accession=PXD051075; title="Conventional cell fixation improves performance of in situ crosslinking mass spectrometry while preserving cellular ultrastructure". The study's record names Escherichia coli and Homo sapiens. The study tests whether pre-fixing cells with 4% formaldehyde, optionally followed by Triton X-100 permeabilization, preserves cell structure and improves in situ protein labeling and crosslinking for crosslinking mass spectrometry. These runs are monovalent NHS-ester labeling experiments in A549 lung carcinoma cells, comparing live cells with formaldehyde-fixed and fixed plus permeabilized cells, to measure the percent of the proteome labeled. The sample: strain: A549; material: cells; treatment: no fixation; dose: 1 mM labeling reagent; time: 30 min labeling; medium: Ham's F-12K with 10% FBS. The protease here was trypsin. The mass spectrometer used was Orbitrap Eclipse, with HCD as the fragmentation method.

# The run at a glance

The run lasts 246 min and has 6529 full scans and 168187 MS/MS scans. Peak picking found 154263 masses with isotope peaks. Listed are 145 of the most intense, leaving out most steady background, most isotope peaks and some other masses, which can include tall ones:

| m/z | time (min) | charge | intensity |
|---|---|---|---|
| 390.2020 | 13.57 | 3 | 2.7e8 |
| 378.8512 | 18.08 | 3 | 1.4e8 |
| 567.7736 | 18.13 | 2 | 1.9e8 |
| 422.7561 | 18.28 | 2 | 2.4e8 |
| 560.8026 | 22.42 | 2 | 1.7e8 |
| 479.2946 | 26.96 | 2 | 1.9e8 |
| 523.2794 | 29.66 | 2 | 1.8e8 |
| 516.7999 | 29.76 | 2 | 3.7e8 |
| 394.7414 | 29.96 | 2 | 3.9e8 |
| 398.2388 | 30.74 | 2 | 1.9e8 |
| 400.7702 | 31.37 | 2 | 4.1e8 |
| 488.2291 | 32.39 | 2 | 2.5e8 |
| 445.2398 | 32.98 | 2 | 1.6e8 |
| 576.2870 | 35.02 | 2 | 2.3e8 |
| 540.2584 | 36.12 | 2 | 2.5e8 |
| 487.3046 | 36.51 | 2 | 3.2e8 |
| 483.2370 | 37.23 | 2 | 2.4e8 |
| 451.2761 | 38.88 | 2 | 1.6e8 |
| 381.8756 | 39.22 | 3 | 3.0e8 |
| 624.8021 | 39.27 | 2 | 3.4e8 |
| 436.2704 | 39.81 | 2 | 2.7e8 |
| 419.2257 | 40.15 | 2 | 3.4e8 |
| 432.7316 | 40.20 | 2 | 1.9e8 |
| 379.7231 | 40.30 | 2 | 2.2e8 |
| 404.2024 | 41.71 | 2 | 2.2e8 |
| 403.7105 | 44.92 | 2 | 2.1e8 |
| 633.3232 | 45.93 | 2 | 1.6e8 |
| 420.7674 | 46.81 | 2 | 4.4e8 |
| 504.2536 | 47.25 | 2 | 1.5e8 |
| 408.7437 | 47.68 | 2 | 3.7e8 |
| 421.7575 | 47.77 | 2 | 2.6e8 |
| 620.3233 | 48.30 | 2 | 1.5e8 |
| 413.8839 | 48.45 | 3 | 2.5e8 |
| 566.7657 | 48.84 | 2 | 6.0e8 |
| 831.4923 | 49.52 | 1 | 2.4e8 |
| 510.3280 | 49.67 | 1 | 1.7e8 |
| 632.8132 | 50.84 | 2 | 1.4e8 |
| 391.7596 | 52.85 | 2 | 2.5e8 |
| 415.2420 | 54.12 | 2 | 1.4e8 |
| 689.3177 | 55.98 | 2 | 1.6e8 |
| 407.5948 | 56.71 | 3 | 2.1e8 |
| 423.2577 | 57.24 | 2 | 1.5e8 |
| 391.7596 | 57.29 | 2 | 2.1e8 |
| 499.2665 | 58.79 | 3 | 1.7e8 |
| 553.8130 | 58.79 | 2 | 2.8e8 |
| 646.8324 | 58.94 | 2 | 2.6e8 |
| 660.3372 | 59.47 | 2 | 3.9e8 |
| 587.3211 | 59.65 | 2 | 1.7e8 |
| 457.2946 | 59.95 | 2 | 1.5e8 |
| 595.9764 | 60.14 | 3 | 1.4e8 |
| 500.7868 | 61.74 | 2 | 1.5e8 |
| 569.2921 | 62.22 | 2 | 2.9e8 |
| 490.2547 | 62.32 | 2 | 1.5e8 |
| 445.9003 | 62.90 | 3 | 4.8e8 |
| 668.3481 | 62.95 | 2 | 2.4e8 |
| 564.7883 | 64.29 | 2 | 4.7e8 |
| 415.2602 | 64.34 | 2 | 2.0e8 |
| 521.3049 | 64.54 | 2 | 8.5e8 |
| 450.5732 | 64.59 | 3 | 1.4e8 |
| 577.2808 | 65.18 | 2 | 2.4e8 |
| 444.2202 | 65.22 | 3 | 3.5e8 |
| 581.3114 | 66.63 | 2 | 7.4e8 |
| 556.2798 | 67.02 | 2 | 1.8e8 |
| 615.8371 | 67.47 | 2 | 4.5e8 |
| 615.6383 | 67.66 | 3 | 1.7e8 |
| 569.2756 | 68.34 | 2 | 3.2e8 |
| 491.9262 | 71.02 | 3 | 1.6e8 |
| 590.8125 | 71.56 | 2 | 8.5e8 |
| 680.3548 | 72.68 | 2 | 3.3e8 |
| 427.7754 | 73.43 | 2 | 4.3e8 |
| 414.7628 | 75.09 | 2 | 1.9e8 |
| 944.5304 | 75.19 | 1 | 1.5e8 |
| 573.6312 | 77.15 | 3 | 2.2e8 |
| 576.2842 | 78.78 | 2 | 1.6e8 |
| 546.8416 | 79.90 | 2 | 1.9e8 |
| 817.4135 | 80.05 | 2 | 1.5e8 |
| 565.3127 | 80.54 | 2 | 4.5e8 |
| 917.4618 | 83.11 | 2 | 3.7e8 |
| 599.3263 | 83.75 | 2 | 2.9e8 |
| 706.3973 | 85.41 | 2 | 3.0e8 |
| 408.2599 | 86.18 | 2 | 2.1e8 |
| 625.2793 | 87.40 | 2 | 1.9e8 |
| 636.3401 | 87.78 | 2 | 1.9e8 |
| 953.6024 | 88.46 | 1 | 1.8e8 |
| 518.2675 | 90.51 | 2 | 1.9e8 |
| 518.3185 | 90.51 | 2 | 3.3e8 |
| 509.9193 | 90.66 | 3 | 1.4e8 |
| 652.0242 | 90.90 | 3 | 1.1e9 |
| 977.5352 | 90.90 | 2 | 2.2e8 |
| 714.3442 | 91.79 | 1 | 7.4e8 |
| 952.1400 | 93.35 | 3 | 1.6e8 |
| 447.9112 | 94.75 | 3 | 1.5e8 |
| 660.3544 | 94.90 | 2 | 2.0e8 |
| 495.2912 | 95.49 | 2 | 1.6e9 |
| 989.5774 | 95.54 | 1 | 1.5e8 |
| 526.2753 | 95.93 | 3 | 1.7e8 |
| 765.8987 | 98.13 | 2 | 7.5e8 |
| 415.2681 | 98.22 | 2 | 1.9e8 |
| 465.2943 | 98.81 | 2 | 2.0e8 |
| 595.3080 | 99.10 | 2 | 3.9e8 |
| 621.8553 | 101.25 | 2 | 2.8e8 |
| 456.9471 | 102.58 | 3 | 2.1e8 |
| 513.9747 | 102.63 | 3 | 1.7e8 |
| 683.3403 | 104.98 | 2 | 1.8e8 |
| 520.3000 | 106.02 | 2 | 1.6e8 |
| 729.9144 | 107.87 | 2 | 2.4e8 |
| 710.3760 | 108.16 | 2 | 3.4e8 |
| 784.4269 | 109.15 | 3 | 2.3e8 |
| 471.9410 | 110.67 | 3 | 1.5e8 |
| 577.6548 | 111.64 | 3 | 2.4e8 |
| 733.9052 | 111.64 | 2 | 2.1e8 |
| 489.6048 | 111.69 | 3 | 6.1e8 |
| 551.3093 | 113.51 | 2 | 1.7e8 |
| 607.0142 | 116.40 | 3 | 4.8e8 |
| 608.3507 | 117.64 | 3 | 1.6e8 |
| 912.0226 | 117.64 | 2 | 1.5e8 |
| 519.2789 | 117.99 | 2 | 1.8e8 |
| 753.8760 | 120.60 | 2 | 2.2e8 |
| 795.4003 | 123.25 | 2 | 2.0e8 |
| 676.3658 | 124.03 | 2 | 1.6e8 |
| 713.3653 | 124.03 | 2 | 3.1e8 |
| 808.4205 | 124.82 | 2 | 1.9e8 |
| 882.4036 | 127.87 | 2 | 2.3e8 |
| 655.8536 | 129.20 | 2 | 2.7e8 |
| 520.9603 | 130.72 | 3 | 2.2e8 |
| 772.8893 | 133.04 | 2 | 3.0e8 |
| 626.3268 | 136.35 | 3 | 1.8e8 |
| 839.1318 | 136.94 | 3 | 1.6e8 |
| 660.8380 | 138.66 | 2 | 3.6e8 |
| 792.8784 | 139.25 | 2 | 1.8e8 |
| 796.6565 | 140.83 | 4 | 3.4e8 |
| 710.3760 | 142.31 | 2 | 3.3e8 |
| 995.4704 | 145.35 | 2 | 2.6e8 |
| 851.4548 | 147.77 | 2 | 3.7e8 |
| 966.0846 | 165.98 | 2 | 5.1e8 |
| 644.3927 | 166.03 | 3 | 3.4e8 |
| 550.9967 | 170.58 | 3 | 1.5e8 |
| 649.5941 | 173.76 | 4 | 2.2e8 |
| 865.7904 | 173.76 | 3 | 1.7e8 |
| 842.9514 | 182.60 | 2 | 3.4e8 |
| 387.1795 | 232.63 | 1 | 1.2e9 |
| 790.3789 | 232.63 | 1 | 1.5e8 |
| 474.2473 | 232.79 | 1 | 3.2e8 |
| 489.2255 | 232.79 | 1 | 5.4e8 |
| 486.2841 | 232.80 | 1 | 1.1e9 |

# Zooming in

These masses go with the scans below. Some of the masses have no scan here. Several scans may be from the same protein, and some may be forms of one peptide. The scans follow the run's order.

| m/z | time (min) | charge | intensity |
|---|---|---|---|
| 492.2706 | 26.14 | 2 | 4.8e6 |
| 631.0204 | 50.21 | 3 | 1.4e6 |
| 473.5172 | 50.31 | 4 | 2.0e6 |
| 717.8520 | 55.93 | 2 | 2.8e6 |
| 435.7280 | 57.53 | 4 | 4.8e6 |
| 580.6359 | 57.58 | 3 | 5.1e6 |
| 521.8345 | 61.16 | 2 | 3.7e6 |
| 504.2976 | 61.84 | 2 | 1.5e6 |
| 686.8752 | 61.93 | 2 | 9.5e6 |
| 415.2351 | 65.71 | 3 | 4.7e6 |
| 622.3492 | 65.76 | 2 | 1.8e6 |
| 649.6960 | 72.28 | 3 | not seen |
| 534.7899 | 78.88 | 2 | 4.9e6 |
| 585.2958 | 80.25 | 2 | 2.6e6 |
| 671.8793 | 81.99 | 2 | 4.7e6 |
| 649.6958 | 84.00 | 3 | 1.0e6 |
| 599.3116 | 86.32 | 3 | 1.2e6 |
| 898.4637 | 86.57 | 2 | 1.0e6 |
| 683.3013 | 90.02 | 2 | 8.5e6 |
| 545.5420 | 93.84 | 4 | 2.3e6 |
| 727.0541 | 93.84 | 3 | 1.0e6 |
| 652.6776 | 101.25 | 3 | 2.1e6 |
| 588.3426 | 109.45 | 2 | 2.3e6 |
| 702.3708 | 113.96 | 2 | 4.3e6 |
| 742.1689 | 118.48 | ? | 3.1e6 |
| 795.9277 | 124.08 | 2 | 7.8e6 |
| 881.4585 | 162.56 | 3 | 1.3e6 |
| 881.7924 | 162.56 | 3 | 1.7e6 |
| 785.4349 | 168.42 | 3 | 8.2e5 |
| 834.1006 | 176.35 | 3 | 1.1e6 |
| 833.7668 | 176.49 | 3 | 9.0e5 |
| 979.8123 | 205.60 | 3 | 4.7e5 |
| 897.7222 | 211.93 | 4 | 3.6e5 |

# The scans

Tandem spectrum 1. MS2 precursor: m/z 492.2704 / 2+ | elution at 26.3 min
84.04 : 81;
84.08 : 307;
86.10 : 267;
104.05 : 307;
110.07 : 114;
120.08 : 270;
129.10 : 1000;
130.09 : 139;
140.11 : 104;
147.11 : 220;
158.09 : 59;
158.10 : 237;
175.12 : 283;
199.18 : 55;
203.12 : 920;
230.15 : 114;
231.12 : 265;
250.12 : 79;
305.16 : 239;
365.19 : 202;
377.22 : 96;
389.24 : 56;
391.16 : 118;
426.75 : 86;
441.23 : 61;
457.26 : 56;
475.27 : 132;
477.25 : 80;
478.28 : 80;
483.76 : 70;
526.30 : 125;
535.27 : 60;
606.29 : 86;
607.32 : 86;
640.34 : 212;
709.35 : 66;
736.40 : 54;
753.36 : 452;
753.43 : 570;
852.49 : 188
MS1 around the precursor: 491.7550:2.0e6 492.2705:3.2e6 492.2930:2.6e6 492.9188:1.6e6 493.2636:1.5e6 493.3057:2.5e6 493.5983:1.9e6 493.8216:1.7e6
Best hit: MVINHLEK (firm)
Peak identities: 147.11: y1+ +K; 389.24: y3+ +LE; 526.30: y4+ +H; 640.34: y5+ +N; 753.43: y6+ +I; 377.22: y6++; 852.49: y7+ +V; 426.75: y7++; 231.12: b2+ +MV; 129.10: y1-H2O+; 130.09: y1-NH3+; 736.40: y6-NH3+; 203.12: a2+; 483.76: p-NH3++; 365.19: int(INH); 478.28: int(INHL); 84.04: imm. E-H2O; 84.08: imm. K-NH3; 86.10: imm. L/I; 104.05: imm. M; 110.07: imm. H

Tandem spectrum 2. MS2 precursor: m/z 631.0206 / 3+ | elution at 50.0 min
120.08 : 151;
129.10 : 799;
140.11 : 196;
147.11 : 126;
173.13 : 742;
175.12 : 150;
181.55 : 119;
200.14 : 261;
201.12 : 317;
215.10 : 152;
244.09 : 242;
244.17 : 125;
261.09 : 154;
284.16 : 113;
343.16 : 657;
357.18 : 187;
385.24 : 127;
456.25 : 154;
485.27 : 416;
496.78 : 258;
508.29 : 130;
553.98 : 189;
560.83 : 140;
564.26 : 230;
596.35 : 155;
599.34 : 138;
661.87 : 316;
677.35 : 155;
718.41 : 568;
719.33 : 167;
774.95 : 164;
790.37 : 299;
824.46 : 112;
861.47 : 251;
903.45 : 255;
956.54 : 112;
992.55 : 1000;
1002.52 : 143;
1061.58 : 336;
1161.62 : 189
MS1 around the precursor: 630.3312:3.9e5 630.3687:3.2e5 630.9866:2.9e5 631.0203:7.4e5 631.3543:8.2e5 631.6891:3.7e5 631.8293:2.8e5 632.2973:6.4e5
Best hit: VDQIIMAKPAGGPKPPSGK (firm)
Peak identities: 147.11: y1+ +K; 485.27: y5+; 824.46: y9+; 992.55: y11+ +PA; 496.78: y11++; 560.83: y12++ +K; 596.35: y13++ +A; 661.87: y14++ +M; 718.41: y15++ +I; 774.95: y16++ +I; 215.10: b2+ +VD; 343.16: b3+ +Q; 456.25: b4+ +I; 129.10: y1-H2O+; 200.14: int(AK); 244.09: int(DQ); 357.18: int(DQI); 508.29: int(PAGGPK)

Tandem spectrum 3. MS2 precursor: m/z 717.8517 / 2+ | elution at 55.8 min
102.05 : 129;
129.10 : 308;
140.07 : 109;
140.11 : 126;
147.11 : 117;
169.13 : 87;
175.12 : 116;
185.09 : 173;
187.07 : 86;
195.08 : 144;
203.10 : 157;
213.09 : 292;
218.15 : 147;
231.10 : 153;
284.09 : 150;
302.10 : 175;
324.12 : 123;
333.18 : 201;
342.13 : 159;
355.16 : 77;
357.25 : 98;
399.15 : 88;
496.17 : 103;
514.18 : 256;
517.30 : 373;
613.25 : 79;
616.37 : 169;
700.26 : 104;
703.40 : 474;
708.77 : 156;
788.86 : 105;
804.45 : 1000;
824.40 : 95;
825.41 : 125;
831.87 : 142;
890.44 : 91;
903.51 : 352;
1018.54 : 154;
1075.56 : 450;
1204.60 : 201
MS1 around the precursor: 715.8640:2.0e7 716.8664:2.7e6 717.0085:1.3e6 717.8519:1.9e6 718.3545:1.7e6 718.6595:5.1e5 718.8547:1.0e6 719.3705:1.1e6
Best hit: ETEGDVTSVK[+56.0262]DAK (good)
Peak identities: 147.11: y1+ +K; 218.15: y2+ +A; 333.18: y3+ +D; 517.30: y4+ +K[+56.0262]; 616.37: y5+ +V; 703.40: y6+ +S; 804.45: y7+ +T; 903.51: y8+ +V; 1018.54: y9+ +D; 1075.56: y10+ +G; 1204.60: y11+ +E; 231.10: b2+ +ET; 129.10: y1-H2O+; 213.09: b2-H2O+; 342.13: b3-H2O+; 399.15: b4-H2O+; 514.18: b5-H2O+; 613.25: b6-H2O+; 102.05: a1+; 203.10: a2+; 187.07: int(EG); 284.09: int(EGD-H2O); 302.10: int(EGD)

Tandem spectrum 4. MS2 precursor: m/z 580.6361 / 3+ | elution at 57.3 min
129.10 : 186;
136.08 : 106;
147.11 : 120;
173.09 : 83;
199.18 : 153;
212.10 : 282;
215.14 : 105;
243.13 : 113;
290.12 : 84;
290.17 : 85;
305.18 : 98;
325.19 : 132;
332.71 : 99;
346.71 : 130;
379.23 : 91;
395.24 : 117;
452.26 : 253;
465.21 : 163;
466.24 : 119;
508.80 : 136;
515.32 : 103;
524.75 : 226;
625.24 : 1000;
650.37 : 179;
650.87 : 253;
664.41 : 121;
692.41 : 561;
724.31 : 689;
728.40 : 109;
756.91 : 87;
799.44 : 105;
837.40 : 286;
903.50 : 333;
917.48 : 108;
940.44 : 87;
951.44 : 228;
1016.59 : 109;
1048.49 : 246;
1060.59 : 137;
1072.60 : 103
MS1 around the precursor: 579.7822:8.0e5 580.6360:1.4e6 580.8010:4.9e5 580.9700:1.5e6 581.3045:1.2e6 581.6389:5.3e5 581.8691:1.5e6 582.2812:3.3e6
Best hit: KAHEILPNLVC[+57.0215]C[+57.0215]SAK (firm)
Peak identities: 147.11: y1+ +K; 305.18: y3+ +SA; 465.21: y4+ +C[+57.0215]; 625.24: y5+ +C[+57.0215]; 724.31: y6+ +V; 837.40: y7+ +L; 951.44: y8+ +N; 1048.49: y9+ +P; 524.75: y9++; 466.24: b4+; 290.17: b5++ +I; 692.41: b6+ +L; 346.71: b6++; 395.24: b7++ +P; 903.50: b8+ +N; 452.26: b8++; 1016.59: b9+ +L; 508.80: b9++; 129.10: y1-H2O+; 664.41: a6+; 212.10: int(PN); 215.14: int(EI-CO); 243.13: int(EI); 325.19: int(LPN)

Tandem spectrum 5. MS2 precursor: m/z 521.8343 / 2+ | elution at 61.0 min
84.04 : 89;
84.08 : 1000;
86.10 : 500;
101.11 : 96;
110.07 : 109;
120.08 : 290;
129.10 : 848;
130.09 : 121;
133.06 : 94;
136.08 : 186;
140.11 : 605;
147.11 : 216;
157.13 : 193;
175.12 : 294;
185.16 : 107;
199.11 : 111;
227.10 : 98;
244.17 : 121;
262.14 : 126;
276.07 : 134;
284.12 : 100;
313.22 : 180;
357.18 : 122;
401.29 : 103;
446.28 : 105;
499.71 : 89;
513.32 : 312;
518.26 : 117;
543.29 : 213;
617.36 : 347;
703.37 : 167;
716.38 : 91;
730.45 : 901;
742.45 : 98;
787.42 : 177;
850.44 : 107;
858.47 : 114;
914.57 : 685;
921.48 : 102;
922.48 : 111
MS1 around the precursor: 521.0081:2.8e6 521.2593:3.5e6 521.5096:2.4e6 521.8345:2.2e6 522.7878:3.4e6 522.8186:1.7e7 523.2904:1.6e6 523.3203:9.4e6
Best hit: KLAIESLLR (firm)
Peak identities: 175.12: y1+ +R; 401.29: y3+ +LL; 617.36: y5+ +ES; 730.45: y6+ +I; 914.57: y8+ +LA; 313.22: b3+ +KLA; 101.11: a1+; 513.32: p-NH3++; 84.04: imm. E-H2O; 84.08: imm. K-NH3; 86.10: imm. L/I
Apparently also in the isolation window: KVFANPEDC[+57.0215]VAFGKGENAK (4+), giving 147.11: y1+; 446.28: b4+; 518.26: y5+; 703.37: y7+; 850.44: y8+; 921.48: y9+

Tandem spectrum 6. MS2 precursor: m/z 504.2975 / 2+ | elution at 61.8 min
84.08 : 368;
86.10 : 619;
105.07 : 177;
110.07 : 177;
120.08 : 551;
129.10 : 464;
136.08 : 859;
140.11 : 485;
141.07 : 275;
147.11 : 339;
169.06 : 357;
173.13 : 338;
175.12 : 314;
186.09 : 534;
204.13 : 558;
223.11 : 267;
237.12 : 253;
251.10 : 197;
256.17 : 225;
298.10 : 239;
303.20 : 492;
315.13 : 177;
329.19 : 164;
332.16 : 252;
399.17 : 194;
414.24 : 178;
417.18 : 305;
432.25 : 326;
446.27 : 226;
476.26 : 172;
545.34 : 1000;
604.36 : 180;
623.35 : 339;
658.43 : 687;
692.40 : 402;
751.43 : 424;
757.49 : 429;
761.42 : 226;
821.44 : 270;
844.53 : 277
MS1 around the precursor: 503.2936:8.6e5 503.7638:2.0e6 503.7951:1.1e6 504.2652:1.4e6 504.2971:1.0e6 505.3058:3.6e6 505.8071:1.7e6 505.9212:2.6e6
Best hit: SYVLERIK (firm)
Peak identities: 147.11: y1+ +K; 545.34: y4+ +ERI; 658.43: y5+ +L; 757.49: y6+ +V; 251.10: b2+ +SY; 129.10: y1-H2O+; 332.16: b3-H2O+; 223.11: a2+; 84.08: imm. K-NH3; 86.10: imm. L/I; 136.08: imm. Y
Apparently also in the isolation window: ANEFLEVGK (2+), giving 186.09: b2+; 204.13: y2+; 303.20: y3+; 315.13: b3+; 432.25: y4+; 692.40: y6+; 821.44: y7+

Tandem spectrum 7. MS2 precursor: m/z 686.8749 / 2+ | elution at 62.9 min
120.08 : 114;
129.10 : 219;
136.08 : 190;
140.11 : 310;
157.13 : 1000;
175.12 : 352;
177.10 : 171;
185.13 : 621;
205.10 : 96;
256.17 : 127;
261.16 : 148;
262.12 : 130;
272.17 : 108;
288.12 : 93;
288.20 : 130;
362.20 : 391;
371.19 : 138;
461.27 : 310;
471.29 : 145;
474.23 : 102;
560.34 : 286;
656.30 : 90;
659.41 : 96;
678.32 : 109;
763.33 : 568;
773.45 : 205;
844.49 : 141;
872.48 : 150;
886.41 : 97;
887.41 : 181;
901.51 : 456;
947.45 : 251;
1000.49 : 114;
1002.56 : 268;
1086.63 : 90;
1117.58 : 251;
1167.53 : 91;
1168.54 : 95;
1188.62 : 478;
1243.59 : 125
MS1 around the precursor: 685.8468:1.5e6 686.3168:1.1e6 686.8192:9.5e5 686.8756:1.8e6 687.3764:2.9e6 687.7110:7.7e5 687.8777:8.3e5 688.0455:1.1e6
Best hit: AIADTGANVVVTGGK (firm)
Peak identities: 261.16: y3+ +GGK; 362.20: y4+ +T; 461.27: y5+ +V; 560.34: y6+ +V; 659.41: y7+ +V; 773.45: y8+ +N; 844.49: y9+ +A; 901.51: y10+ +G; 1002.56: y11+ +T; 1117.58: y12+ +D; 1188.62: y13+ +A; 185.13: b2+ +AI; 256.17: b3+ +A; 371.19: b4+ +D; 129.10: y1-H2O+; 157.13: a2+; 288.12: int(ADT)

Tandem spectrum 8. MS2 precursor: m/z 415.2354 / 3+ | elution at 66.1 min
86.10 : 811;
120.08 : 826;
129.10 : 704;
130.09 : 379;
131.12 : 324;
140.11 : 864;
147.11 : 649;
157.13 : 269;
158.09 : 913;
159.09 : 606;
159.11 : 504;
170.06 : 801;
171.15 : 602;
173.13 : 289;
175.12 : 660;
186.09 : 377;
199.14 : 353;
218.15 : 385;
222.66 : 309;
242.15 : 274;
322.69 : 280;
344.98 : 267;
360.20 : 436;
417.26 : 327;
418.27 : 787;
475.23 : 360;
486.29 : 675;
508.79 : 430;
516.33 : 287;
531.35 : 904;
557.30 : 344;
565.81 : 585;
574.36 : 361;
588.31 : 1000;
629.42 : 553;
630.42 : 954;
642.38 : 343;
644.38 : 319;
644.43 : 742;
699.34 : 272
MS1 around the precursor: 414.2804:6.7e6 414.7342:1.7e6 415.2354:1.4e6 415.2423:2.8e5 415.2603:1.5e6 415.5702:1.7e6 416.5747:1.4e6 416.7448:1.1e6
Best hit: LNSK[+56.0262]WDLRR (good)
Peak identities: 175.12: y1+ +R; 222.66: y3++ +LR; 508.79: y7++; 565.81: y8++ +N; 158.09: y1-NH3+; 557.30: y8-NH3++; 86.10: imm. L/I; 159.09: imm. W

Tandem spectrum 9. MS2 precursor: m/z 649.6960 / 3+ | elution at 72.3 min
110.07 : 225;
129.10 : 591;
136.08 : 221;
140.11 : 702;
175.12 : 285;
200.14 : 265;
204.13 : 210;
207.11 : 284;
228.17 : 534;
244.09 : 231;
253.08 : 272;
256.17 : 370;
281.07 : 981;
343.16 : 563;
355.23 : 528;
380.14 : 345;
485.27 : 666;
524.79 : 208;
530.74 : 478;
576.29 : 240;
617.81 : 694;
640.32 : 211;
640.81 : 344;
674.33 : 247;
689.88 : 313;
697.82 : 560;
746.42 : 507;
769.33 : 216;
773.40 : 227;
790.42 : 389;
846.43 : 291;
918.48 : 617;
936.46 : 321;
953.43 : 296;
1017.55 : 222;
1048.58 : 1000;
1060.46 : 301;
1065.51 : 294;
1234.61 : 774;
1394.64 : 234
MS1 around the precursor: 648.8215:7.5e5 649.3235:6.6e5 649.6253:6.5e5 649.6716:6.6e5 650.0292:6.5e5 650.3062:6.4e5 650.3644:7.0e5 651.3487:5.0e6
Best hit: VDQIIMAKPAGGPK[+56.0262]PPSGK (speculative)
Peak identities: 204.13: y2+ +GK; 485.27: y5+ +PPS; 1048.58: y11+; 524.79: y11++; 689.88: y14++ +MAK; 746.42: y15++ +I; 343.16: b3+ +VDQ; 129.10: y1-H2O+; 355.23: int(QII)

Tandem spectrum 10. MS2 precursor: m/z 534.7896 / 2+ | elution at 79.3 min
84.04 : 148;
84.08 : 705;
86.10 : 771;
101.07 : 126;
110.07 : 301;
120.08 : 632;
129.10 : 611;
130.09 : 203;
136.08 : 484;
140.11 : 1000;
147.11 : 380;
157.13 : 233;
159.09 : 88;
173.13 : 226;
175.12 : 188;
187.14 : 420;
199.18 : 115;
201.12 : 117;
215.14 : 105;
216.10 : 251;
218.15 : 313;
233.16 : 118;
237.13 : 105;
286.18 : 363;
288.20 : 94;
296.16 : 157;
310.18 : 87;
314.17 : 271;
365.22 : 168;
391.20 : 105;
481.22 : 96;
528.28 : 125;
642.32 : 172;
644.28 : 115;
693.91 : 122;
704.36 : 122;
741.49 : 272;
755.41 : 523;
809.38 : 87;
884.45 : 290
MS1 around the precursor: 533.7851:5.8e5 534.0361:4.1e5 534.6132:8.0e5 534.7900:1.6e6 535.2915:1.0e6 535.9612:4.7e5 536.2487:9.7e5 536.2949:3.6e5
Best hit: IAENFAYIK (good)
Peak identities: 147.11: y1+ +K; 755.41: y6+; 884.45: y7+ +E; 314.17: b3+ +IAE; 809.38: b7+; 129.10: y1-H2O+; 130.09: y1-NH3+; 296.16: b3-H2O+; 157.13: a2+; 286.18: a3+; 84.04: imm. E-H2O; 84.08: imm. K-NH3; 86.10: imm. L/I; 120.08: imm. F; 136.08: imm. Y

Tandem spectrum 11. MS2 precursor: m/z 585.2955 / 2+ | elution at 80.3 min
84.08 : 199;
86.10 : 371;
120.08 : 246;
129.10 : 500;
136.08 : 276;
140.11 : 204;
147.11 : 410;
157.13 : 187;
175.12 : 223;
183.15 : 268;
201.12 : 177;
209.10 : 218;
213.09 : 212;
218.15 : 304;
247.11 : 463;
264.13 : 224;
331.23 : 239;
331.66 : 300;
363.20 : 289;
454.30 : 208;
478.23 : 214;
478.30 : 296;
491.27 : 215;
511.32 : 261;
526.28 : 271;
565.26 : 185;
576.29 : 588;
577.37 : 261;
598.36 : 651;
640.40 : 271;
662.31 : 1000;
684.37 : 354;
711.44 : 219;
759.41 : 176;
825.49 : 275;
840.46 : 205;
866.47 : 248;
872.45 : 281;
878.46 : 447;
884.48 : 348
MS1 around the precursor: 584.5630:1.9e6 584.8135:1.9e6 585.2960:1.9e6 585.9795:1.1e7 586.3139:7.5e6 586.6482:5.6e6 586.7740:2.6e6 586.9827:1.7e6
Best hit: QYGN[+0.9840]EVFLAK (good)
Peak identities: 147.11: y1+ +K; 218.15: y2+ +A; 331.23: y3+ +L; 478.30: y4+ +F; 577.37: y5+ +V; 878.46: y8+ +GN[+0.9840]E; 129.10: y1-H2O+; 201.12: y2-NH3+; 264.13: a2+; 576.29: p-H2O++; 84.08: imm. K-NH3; 86.10: imm. L/I; 120.08: imm. F; 136.08: imm. Y

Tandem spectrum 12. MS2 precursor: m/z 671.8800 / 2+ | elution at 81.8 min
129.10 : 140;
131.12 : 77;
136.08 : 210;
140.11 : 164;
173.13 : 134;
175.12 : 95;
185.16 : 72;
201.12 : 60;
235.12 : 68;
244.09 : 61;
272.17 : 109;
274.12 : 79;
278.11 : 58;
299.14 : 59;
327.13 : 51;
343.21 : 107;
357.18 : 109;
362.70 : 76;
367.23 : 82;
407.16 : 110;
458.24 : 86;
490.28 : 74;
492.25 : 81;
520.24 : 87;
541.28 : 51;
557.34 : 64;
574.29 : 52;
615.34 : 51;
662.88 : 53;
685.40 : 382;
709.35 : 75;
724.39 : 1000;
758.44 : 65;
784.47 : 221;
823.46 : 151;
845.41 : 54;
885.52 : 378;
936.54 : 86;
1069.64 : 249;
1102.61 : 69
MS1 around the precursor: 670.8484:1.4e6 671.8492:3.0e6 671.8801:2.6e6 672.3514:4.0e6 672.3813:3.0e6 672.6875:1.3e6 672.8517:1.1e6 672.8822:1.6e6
Best hit: LC[+57.0215]K[+56.0262]TVGATALPR (good)
Peak identities: 175.12: y1+ +R; 272.17: y2+ +P; 557.34: y5+ +TAL; 685.40: y7+ +GA; 784.47: y8+ +V; 885.52: y9+ +T; 1069.64: y10+ +K[+56.0262]; 615.34: y11++ +C[+57.0215]; 274.12: b2+ +LC[+57.0215]; 458.24: b3+ +K[+56.0262]; 541.28: b4-H2O+; 662.88: p-H2O++

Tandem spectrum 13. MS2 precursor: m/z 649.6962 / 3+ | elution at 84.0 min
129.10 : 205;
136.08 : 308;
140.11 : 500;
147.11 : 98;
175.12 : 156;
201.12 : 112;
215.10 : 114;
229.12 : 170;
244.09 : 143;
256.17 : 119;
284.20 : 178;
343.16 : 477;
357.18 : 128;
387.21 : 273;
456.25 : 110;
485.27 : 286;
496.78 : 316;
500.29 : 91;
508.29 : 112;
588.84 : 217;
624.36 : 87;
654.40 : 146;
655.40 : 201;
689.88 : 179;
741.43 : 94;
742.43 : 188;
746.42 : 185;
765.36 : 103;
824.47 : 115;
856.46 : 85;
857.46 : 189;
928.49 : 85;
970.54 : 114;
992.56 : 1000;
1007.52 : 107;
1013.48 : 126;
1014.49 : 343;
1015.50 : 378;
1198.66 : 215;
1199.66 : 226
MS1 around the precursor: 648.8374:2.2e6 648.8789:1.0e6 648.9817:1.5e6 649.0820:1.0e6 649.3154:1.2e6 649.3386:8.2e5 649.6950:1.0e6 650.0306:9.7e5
Against scan 2, this peptide measures about 56.03 Da heavier. Recurring here: scan 2's b2+, b3+, b4+, y1+, y5+, y9+, y11+ and y11++. Moved by the same mass, divided by the ion's charge: scan 2's y12++ to 588.84, y13++ to 624.36, y14++ to 689.88, y15++ to 746.42.
Best hit: VDQIIMAK[+56.0262]PAGGPKPPSGK (good)
Peak identities: 147.11: y1+ +K; 485.27: y5+; 824.47: y9+; 992.56: y11+ +PA; 496.78: y11++; 588.84: y12++ +K[+56.0262]; 624.36: y13++ +A; 689.88: y14++ +M; 746.42: y15++ +I; 215.10: b2+ +VD; 343.16: b3+ +Q; 456.25: b4+ +I; 129.10: y1-H2O+; 357.18: int(DQI); 387.21: int(MAK[+56.0262]); 500.29: int(IMAK[+56.0262]); 508.29: int(PAGGPK)

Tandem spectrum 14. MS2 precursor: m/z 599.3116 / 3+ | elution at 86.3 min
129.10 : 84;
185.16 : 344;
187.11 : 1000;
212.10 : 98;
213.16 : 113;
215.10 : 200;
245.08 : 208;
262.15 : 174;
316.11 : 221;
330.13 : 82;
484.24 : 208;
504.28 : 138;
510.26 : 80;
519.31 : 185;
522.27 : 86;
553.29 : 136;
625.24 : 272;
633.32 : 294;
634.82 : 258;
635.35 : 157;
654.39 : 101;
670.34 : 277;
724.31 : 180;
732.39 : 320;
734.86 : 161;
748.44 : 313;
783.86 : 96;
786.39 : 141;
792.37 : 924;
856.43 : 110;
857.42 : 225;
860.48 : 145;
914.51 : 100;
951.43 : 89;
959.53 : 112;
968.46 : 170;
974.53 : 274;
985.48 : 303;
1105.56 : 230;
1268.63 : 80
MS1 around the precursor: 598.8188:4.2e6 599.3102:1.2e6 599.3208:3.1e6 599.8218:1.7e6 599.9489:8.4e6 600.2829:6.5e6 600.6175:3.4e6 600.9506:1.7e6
Best hit: K[+56.0262]AHEILPNLVC[+57.0215]C[+57.0215]SAK (tentative)
Peak identities: 625.24: y5+; 724.31: y6+ +V; 951.43: y8+ +NL; 522.27: b4+; 635.35: b5+ +I; 748.44: b6+ +L; 959.53: b8+ +PN; 129.10: y1-H2O+

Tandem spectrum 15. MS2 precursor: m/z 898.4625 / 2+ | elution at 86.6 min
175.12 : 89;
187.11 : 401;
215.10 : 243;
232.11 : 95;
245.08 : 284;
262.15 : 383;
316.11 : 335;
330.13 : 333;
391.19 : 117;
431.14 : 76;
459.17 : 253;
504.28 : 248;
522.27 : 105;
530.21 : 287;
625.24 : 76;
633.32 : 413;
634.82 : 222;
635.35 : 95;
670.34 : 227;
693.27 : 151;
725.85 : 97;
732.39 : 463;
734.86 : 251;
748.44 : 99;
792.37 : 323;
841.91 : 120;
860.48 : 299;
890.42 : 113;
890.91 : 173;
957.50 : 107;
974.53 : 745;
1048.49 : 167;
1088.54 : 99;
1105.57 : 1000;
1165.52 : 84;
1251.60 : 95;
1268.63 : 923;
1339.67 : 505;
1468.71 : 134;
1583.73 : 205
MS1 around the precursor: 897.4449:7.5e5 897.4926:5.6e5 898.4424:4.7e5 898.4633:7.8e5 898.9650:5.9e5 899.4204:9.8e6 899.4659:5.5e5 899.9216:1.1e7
Best hit: K[+56.0262]AHEILPNLVC[+57.0215]C[+57.0215]SAK (tentative)
Peak identities: 625.24: y5+; 1048.49: y9+; 522.27: b4+; 635.35: b5+ +I; 748.44: b6+ +L

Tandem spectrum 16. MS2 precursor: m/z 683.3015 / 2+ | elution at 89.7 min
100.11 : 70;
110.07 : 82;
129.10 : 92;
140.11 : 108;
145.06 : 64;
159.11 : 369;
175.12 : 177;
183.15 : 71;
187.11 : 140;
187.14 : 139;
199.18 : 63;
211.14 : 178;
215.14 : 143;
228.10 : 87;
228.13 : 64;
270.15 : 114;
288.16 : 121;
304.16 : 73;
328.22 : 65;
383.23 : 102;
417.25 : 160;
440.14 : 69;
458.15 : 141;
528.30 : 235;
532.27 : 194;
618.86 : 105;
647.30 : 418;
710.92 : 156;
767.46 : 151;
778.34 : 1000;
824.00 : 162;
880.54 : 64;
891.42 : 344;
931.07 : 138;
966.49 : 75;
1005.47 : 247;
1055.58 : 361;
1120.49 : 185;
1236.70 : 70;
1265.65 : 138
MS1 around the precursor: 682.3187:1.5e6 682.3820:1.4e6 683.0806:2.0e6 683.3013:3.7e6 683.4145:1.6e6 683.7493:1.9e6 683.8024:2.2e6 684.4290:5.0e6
Best hit: GSTDNLMDDIER (firm)
Peak identities: 175.12: y1+ +R; 304.16: y2+ +E; 417.25: y3+ +I; 532.27: y4+ +D; 647.30: y5+ +D; 778.34: y6+ +M; 891.42: y7+ +L; 1005.47: y8+ +N; 1120.49: y9+ +D; 145.06: b2+ +GS; 228.10: b3-H2O+; 458.15: b5-NH3+; 228.13: int(NL)

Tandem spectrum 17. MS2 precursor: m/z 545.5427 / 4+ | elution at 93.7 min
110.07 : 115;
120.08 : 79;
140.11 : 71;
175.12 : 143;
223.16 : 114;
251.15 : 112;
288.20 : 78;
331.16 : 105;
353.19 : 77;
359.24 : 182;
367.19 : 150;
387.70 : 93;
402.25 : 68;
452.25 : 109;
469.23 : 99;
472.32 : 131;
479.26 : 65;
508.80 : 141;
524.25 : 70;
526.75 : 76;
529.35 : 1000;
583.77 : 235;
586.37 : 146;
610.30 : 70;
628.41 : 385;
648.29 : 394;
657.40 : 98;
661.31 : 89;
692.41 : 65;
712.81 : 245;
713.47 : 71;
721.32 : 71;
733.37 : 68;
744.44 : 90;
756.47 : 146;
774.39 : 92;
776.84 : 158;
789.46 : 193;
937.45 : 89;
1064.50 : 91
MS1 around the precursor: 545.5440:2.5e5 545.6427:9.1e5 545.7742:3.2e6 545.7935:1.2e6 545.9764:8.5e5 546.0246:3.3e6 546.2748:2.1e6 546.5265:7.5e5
Relative to scan 4, this peptide measures about 439.26 Da heavier. Recurring here: that scan's b6+, b8++ and b9++. Shifted by that mass: scan 4's y1+ to 586.37 (y4+ here), y3+ to 744.44 (y6+ here), y5+ to 1064.50 (y8+ here).
Best hit: KAHEILPNLVC[+57.0215]C[+57.0215]SAK[+56.0262]NLR (good)
Peak identities: 175.12: y1+ +R; 288.20: y2+ +L; 402.25: y3+ +N; 586.37: y4+ +K[+56.0262]; 657.40: y5+ +A; 744.44: y6+ +S; 1064.50: y8+ +C[+57.0215]C[+57.0215]; 692.41: b6+; 789.46: b7+ +P; 452.25: b8++ +N; 508.80: b9++ +L; 110.07: imm. H

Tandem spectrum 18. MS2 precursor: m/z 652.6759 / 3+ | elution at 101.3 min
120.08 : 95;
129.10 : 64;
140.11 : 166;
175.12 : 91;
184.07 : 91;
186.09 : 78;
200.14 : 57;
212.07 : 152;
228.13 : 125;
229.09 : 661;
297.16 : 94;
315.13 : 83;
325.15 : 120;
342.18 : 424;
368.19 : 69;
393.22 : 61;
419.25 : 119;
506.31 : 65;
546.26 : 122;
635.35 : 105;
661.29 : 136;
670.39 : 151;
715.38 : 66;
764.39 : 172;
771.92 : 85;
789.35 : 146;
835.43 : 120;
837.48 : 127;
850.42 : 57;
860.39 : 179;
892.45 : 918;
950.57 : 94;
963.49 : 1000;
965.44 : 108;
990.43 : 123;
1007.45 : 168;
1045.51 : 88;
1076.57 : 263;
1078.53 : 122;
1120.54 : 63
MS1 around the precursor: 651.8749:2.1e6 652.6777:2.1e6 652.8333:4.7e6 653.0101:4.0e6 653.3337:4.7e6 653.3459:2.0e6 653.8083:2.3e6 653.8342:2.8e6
Best hit: ANEVISK[+56.0262]LYAVHQEGNK (speculative); else ANEVISKLYAVHQEGNK[+56.0262] (speculative)
Peak identities (top candidate): 1045.51: y9+; 715.38: y12++ +SK[+56.0262]L; 771.92: y13++ +I; 186.09: b2+ +AN; 315.13: b3+ +E; 129.10: y1-H2O+

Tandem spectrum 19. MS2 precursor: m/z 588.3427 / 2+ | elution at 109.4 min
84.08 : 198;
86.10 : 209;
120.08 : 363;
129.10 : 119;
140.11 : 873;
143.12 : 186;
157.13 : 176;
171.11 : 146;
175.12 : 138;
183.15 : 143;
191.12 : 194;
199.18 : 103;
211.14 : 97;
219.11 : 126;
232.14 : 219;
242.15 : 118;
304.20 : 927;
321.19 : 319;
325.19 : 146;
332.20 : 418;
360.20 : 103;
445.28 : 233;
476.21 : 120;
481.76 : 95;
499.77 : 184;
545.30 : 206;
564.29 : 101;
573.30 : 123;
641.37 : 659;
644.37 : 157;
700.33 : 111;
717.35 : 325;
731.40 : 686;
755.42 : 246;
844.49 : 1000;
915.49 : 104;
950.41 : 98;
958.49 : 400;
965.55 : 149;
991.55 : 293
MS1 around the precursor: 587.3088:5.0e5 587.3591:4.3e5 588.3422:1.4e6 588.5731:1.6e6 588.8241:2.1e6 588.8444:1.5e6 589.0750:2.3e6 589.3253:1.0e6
Best hit: K[+56.0262]IFSK[+56.0262]QQGK (tentative); else K[+56.0262]IFSKQQGK[+56.0262] (speculative)
Peak identities (top candidate): 332.20: y3+ +QGK; 644.37: y5+ +K[+56.0262]Q; 731.40: y6+ +S; 991.55: y8+ +IF; 445.28: b3+ +K[+56.0262]IF; 844.49: b6+ +SK[+56.0262]Q; 129.10: y1-H2O+; 157.13: a1+; 84.08: imm. K-NH3; 86.10: imm. L/I; 120.08: imm. F

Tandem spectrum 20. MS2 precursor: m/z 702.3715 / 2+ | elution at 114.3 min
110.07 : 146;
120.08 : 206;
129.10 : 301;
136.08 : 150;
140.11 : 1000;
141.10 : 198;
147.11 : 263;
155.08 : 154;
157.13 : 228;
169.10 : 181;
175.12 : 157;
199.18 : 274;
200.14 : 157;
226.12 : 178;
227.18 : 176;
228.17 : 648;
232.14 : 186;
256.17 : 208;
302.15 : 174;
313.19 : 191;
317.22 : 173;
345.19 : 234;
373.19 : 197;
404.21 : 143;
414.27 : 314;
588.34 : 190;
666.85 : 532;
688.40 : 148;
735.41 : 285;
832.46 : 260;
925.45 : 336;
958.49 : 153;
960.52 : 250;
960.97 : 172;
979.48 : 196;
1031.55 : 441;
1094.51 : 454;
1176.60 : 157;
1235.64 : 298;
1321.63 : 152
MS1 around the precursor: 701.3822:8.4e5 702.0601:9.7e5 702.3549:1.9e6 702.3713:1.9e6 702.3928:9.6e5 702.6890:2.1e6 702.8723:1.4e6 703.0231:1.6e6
Best hit: APGFAQMLK[+56.0262]EGAK (good)
Peak identities: 147.11: y1+ +K; 404.21: y4+ +EGA; 588.34: y5+ +K[+56.0262]; 832.46: y7+ +ML; 960.52: y8+ +Q; 1031.55: y9+ +A; 1235.64: y11+ +GF; 666.85: y12++ +P; 169.10: b2+ +AP; 226.12: b3+ +G; 373.19: b4+ +F; 129.10: y1-H2O+; 200.14: y2-H2O+; 141.10: a2+; 345.19: a4+; 302.15: int(PGF); 120.08: imm. F

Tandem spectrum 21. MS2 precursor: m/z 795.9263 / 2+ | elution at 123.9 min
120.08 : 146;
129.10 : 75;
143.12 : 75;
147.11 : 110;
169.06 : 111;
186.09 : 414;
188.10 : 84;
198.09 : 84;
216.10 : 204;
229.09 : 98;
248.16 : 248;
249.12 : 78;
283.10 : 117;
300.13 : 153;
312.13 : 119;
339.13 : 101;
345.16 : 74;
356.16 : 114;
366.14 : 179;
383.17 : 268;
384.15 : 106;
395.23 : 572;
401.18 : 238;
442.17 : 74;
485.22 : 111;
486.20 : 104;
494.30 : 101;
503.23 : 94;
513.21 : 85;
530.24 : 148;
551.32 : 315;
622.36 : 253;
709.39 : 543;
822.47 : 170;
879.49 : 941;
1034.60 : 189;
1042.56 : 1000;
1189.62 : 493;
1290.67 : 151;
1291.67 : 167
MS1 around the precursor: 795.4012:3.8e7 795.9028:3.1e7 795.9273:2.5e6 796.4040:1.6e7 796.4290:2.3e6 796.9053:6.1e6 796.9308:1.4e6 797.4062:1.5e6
Best hit: AVDDGVNTFK[+56.0262]VLTR (speculative)
Peak identities: 1034.60: y8+; 143.12: a2+; 120.08: imm. F

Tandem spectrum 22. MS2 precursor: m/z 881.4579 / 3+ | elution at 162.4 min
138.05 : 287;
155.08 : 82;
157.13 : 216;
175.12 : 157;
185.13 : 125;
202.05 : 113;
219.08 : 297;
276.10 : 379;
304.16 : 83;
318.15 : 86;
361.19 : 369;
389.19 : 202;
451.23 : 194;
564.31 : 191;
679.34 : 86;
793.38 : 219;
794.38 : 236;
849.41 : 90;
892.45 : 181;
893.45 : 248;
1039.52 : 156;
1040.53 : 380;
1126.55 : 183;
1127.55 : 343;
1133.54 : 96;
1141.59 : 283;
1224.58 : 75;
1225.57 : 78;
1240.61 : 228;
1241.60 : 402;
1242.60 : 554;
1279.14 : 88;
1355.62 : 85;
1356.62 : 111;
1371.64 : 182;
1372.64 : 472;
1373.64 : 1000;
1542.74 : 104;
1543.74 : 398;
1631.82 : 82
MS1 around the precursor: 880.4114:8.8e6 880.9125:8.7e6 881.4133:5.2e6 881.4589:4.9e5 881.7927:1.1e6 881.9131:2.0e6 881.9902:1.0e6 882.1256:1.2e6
Best hit: AIADTGANVVVTGGK[+56.0262]VADMALHYANK (speculative)
Peak identities: 1133.54: y10+; 1631.82: y15+; 185.13: b2+ +AI; 157.13: a2+

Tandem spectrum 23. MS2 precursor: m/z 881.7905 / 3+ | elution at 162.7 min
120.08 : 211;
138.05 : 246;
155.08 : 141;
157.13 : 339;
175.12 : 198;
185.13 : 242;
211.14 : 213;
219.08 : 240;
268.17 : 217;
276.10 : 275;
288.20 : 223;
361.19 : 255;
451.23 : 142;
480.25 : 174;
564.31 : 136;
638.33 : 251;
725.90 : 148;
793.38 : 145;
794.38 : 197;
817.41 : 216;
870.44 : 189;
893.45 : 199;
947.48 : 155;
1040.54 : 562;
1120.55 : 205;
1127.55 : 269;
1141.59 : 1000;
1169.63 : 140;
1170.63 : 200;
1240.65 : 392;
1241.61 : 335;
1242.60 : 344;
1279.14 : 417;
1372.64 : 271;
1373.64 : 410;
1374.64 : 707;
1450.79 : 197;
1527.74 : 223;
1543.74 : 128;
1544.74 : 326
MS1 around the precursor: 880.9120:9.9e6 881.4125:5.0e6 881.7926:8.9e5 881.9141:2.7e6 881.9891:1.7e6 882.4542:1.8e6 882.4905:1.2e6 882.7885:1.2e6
Best hit: none found

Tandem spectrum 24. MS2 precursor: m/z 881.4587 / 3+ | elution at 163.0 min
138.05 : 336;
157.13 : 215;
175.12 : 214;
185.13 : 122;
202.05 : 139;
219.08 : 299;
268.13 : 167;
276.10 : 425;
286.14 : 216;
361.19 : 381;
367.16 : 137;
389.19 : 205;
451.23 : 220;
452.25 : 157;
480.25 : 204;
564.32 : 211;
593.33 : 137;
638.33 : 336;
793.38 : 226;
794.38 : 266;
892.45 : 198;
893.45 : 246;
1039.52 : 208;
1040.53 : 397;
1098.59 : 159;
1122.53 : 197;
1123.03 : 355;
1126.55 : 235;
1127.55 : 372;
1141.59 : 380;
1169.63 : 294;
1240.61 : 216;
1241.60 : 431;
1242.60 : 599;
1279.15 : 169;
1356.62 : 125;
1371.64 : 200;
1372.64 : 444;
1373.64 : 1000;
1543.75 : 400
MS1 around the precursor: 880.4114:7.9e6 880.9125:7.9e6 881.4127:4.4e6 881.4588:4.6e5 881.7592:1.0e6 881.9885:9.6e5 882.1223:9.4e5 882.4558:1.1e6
Best hit: no peptide assigned

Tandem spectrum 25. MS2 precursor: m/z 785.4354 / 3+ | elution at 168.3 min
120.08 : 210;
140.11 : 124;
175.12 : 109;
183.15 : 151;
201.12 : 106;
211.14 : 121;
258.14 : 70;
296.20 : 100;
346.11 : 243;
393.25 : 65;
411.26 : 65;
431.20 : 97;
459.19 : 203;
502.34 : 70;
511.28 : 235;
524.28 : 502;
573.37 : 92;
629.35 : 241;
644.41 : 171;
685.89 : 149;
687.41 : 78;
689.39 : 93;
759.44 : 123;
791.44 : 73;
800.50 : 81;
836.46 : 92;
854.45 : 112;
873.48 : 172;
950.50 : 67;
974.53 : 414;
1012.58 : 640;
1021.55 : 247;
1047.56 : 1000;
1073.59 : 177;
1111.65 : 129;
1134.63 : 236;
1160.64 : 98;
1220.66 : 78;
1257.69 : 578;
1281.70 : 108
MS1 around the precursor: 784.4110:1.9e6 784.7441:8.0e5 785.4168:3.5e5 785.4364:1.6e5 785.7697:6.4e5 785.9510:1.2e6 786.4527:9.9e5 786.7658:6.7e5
Best hit: MVINHLEK[+56.0262]LFVTNDAATILR (good)
Peak identities: 175.12: y1+ +R; 502.34: y4+ +TIL; 573.37: y5+ +A; 644.41: y6+ +A; 759.44: y7+ +D; 873.48: y8+ +N; 974.53: y9+ +T; 1073.59: y10+ +V; 1220.66: y11+ +F; 1021.55: b8+; 511.28: b8++; 1134.63: b9+ +L; 1281.70: b10+ +F; 120.08: imm. F

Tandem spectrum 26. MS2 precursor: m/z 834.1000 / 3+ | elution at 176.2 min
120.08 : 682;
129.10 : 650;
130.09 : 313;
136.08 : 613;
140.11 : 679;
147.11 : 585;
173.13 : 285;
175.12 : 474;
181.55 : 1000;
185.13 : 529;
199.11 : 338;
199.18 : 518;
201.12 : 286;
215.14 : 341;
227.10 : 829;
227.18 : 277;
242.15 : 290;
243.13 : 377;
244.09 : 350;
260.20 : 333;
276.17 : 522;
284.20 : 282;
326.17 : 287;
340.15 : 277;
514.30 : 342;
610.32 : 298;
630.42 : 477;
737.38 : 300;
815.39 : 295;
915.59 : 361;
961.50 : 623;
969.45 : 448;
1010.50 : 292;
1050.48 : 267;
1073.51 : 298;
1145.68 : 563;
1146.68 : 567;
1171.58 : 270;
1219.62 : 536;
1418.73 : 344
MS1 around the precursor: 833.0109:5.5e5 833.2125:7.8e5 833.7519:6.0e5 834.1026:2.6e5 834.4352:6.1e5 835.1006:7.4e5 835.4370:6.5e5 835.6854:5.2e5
Best hit: IAVYSC[+57.0215]PFDGMITETK[+56.0262]GTVLIK as its M+1 isotope (tentative)
Peak identities: 147.11: y1+ +K; 260.20: y2+ +I; 630.42: y6+; 915.59: y8+ +TK[+56.0262]; 1145.68: y10+ +TE; 185.13: b2+ +IA; 284.20: b3+ +V; 129.10: y1-H2O+; 130.09: y1-NH3+; 514.30: y9-NH3++; 120.08: imm. F; 136.08: imm. Y; 1146.68: y10+ 13C

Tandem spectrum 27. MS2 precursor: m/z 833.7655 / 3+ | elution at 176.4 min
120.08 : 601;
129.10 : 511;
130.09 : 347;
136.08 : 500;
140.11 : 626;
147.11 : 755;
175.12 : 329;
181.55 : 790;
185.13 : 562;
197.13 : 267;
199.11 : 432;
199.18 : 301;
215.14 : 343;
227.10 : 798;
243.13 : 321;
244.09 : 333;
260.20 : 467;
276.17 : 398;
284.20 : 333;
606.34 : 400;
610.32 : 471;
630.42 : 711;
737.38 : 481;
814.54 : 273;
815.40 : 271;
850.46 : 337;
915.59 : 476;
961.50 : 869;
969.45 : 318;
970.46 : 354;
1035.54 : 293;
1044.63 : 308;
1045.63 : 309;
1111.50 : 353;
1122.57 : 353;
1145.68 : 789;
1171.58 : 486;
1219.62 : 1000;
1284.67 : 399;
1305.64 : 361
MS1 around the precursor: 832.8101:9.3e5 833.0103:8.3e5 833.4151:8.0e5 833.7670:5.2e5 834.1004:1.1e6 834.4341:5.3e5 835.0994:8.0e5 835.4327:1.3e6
Best hit: IAVYSC[+57.0215]PFDGMITETK[+56.0262]GTVLIK (tentative)
Peak identities: 147.11: y1+ +K; 260.20: y2+ +I; 630.42: y6+; 814.54: y7+ +K[+56.0262]; 915.59: y8+ +T; 1044.63: y9+ +E; 1145.68: y10+ +T; 185.13: b2+ +IA; 284.20: b3+ +V; 129.10: y1-H2O+; 130.09: y1-NH3+; 120.08: imm. F; 136.08: imm. Y; 1045.63: y9+ 13C

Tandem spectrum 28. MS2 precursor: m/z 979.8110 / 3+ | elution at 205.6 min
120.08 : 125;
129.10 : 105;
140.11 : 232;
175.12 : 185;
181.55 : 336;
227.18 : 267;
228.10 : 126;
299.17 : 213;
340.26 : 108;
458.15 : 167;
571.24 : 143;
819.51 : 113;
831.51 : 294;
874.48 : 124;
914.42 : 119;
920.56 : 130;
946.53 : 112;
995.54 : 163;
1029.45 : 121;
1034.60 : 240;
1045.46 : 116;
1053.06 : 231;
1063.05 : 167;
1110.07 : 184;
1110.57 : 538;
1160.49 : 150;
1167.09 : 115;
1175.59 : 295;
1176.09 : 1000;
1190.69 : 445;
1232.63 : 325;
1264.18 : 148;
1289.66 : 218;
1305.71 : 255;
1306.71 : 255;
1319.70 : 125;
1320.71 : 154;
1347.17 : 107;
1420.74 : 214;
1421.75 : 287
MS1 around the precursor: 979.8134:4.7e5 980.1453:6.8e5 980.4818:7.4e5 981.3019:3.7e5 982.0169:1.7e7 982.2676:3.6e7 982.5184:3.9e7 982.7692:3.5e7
Best hit: GSTDNLMDDIERAVDDGVNTFK[+56.0262]VLTR (tentative)
Peak identities: 175.12: y1+ +R; 819.51: y6+; 920.56: y7+ +T; 1034.60: y8+ +N; 1190.69: y10+ +GV; 1305.71: y11+ +D; 1420.74: y12+ +D; 1110.07: y19++; 1175.59: y20++ +M; 228.10: b3-H2O+; 458.15: b5-NH3+; 571.24: b6-NH3+; 120.08: imm. F; 1306.71: y11+ 13C; 1421.75: y12+ 13C

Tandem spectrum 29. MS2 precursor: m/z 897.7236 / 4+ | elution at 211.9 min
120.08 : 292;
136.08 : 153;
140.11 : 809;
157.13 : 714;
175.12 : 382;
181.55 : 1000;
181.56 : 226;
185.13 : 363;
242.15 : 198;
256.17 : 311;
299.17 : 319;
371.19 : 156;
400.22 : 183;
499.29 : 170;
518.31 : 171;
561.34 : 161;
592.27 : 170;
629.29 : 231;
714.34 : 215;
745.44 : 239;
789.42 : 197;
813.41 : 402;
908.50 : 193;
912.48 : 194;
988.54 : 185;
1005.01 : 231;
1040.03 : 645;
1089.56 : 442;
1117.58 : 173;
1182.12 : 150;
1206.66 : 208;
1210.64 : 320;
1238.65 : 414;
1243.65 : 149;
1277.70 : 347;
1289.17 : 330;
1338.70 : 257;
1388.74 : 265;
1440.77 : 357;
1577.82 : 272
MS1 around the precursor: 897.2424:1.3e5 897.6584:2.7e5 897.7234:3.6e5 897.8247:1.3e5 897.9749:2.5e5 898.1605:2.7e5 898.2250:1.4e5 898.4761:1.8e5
Compared with scan 7, the neutral mass is about 2215.13 Da heavier. The peaks in common include scan 7's b2+, b3+ and b4+.
Best hit: AIADTGANVVVTGGK[+56.0262]VADMALHYANK[+56.0262]YNIMLVR (fair)
Peak identities: 175.12: y1+ +R; 518.31: y4+ +MLV; 745.44: y6+ +NI; 908.50: y7+ +Y; 1206.66: y9+ +NK[+56.0262]; 1277.70: y10+ +A; 1440.77: y11+ +Y; 1577.82: y12+ +H; 789.42: y12++; 1040.03: y17++; 1089.56: y18++ +V; 1238.65: y21++ +GGK[+56.0262]; 1289.17: y22++ +T; 1338.70: y23++ +V; 185.13: b2+ +AI; 256.17: b3+ +A; 371.19: b4+ +D; 714.34: b8+; 813.41: b9+ +V; 912.48: b10+ +V; 157.13: a2+; 242.15: int(GK[+56.0262]); 299.17: int(NK[+56.0262]); 400.22: int(TGGK[+56.0262]); 136.08: imm. Y

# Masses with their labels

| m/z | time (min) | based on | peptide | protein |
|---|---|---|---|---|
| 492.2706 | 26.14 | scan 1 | MVINHLEK | CCT8 |
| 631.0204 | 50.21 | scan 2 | VDQIIMAKPAGGPKPPSGK | CCT8 |
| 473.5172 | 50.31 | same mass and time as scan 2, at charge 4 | VDQIIMAKPAGGPKPPSGK | CCT8 |
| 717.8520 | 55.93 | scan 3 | ETEGDVTSVK[+56.0262]DAK | CCT8 |
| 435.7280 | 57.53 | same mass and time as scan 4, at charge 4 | KAHEILPNLVC[+57.0215]C[+57.0215]SAK | CCT8 |
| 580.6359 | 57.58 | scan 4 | KAHEILPNLVC[+57.0215]C[+57.0215]SAK | CCT8 |
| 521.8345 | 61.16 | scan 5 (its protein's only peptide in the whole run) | KLAIESLLR | Uncharacterized protein (A0A6M0JGQ6) (rests on one peptide) |
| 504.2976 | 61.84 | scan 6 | SYVLERIK | CYP2C18 |
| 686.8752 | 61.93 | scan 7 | AIADTGANVVVTGGK | CCT8 |
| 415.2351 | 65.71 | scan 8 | LNSK[+56.0262]WDLRR | CCT8 |
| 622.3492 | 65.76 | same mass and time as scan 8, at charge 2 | LNSK[+56.0262]WDLRR | CCT8 |
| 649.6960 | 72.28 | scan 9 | VDQIIMAKPAGGPK[+56.0262]PPSGK (only a guess) | CCT8, if the peptide is right |
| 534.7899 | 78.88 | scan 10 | IAENFAYIK | CYP2C18 |
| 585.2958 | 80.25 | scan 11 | QYGN[+0.9840]EVFLAK | CCT8 |
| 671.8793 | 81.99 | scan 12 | LC[+57.0215]K[+56.0262]TVGATALPR | CCT8 |
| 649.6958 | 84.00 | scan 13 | VDQIIMAK[+56.0262]PAGGPKPPSGK | CCT8 |
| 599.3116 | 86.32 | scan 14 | K[+56.0262]AHEILPNLVC[+57.0215]C[+57.0215]SAK (only a guess) | CCT8, if the peptide is right |
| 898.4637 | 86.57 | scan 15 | K[+56.0262]AHEILPNLVC[+57.0215]C[+57.0215]SAK (only a guess) | CCT8, if the peptide is right |
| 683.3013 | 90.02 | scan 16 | GSTDNLMDDIER | CCT8 |
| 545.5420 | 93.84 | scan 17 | KAHEILPNLVC[+57.0215]C[+57.0215]SAK[+56.0262]NLR | CCT8 |
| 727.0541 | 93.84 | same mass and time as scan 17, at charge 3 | KAHEILPNLVC[+57.0215]C[+57.0215]SAK[+56.0262]NLR | CCT8 |
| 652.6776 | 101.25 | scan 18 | ANEVISK[+56.0262]LYAVHQEGNK (only a guess) | CCT8, if the peptide is right |
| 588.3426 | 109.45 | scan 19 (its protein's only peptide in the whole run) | K[+56.0262]IFSK[+56.0262]QQGK (uncertain) | PKN1 (or a close relative), if the peptide is right (rests on one peptide) |
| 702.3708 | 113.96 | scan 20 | APGFAQMLK[+56.0262]EGAK | CCT8 |
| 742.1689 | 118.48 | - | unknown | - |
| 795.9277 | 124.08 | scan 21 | AVDDGVNTFK[+56.0262]VLTR (only a guess) | CCT8, if the peptide is right |
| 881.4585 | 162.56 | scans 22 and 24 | AIADTGANVVVTGGK[+56.0262]VADMALHYANK (only a guess) | CCT8, if the peptide is right |
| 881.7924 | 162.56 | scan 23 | unknown | - |
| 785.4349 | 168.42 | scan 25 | MVINHLEK[+56.0262]LFVTNDAATILR | CCT8 |
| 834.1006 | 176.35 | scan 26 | IAVYSC[+57.0215]PFDGMITETK[+56.0262]GTVLIK as its M+1 isotope (only a guess) | CCT8, if the peptide is right |
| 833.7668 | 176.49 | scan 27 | IAVYSC[+57.0215]PFDGMITETK[+56.0262]GTVLIK (only a guess) | CCT8, if the peptide is right |
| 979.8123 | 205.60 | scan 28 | GSTDNLMDDIERAVDDGVNTFK[+56.0262]VLTR (only a guess) | CCT8, if the peptide is right |
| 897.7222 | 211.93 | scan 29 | AIADTGANVVVTGGK[+56.0262]VADMALHYANK[+56.0262]YNIMLVR (uncertain) | CCT8, if the peptide is right |

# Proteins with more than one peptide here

- Scans 1, 2, 3, 4, 7, 8, 11, 12, 13, 16, 17, 20 and 25: 12 peptides of T-complex protein 1 subunit theta (CCT8, P50990). These scans cover residues 8-20, 55-74, 138-155, 172-181, 226-238, 282-296, 315-335, 379-390 and 521-539 of its 548 residues. Scans 9, 14, 15, 18, 21, 22, 26, 27, 28 and 29 may belong here too.
- Scans 6 and 10: 2 peptides of Cytochrome P450 2C18 (CYP2C18, P33260). These scans cover residues 233-249 of its 490 residues.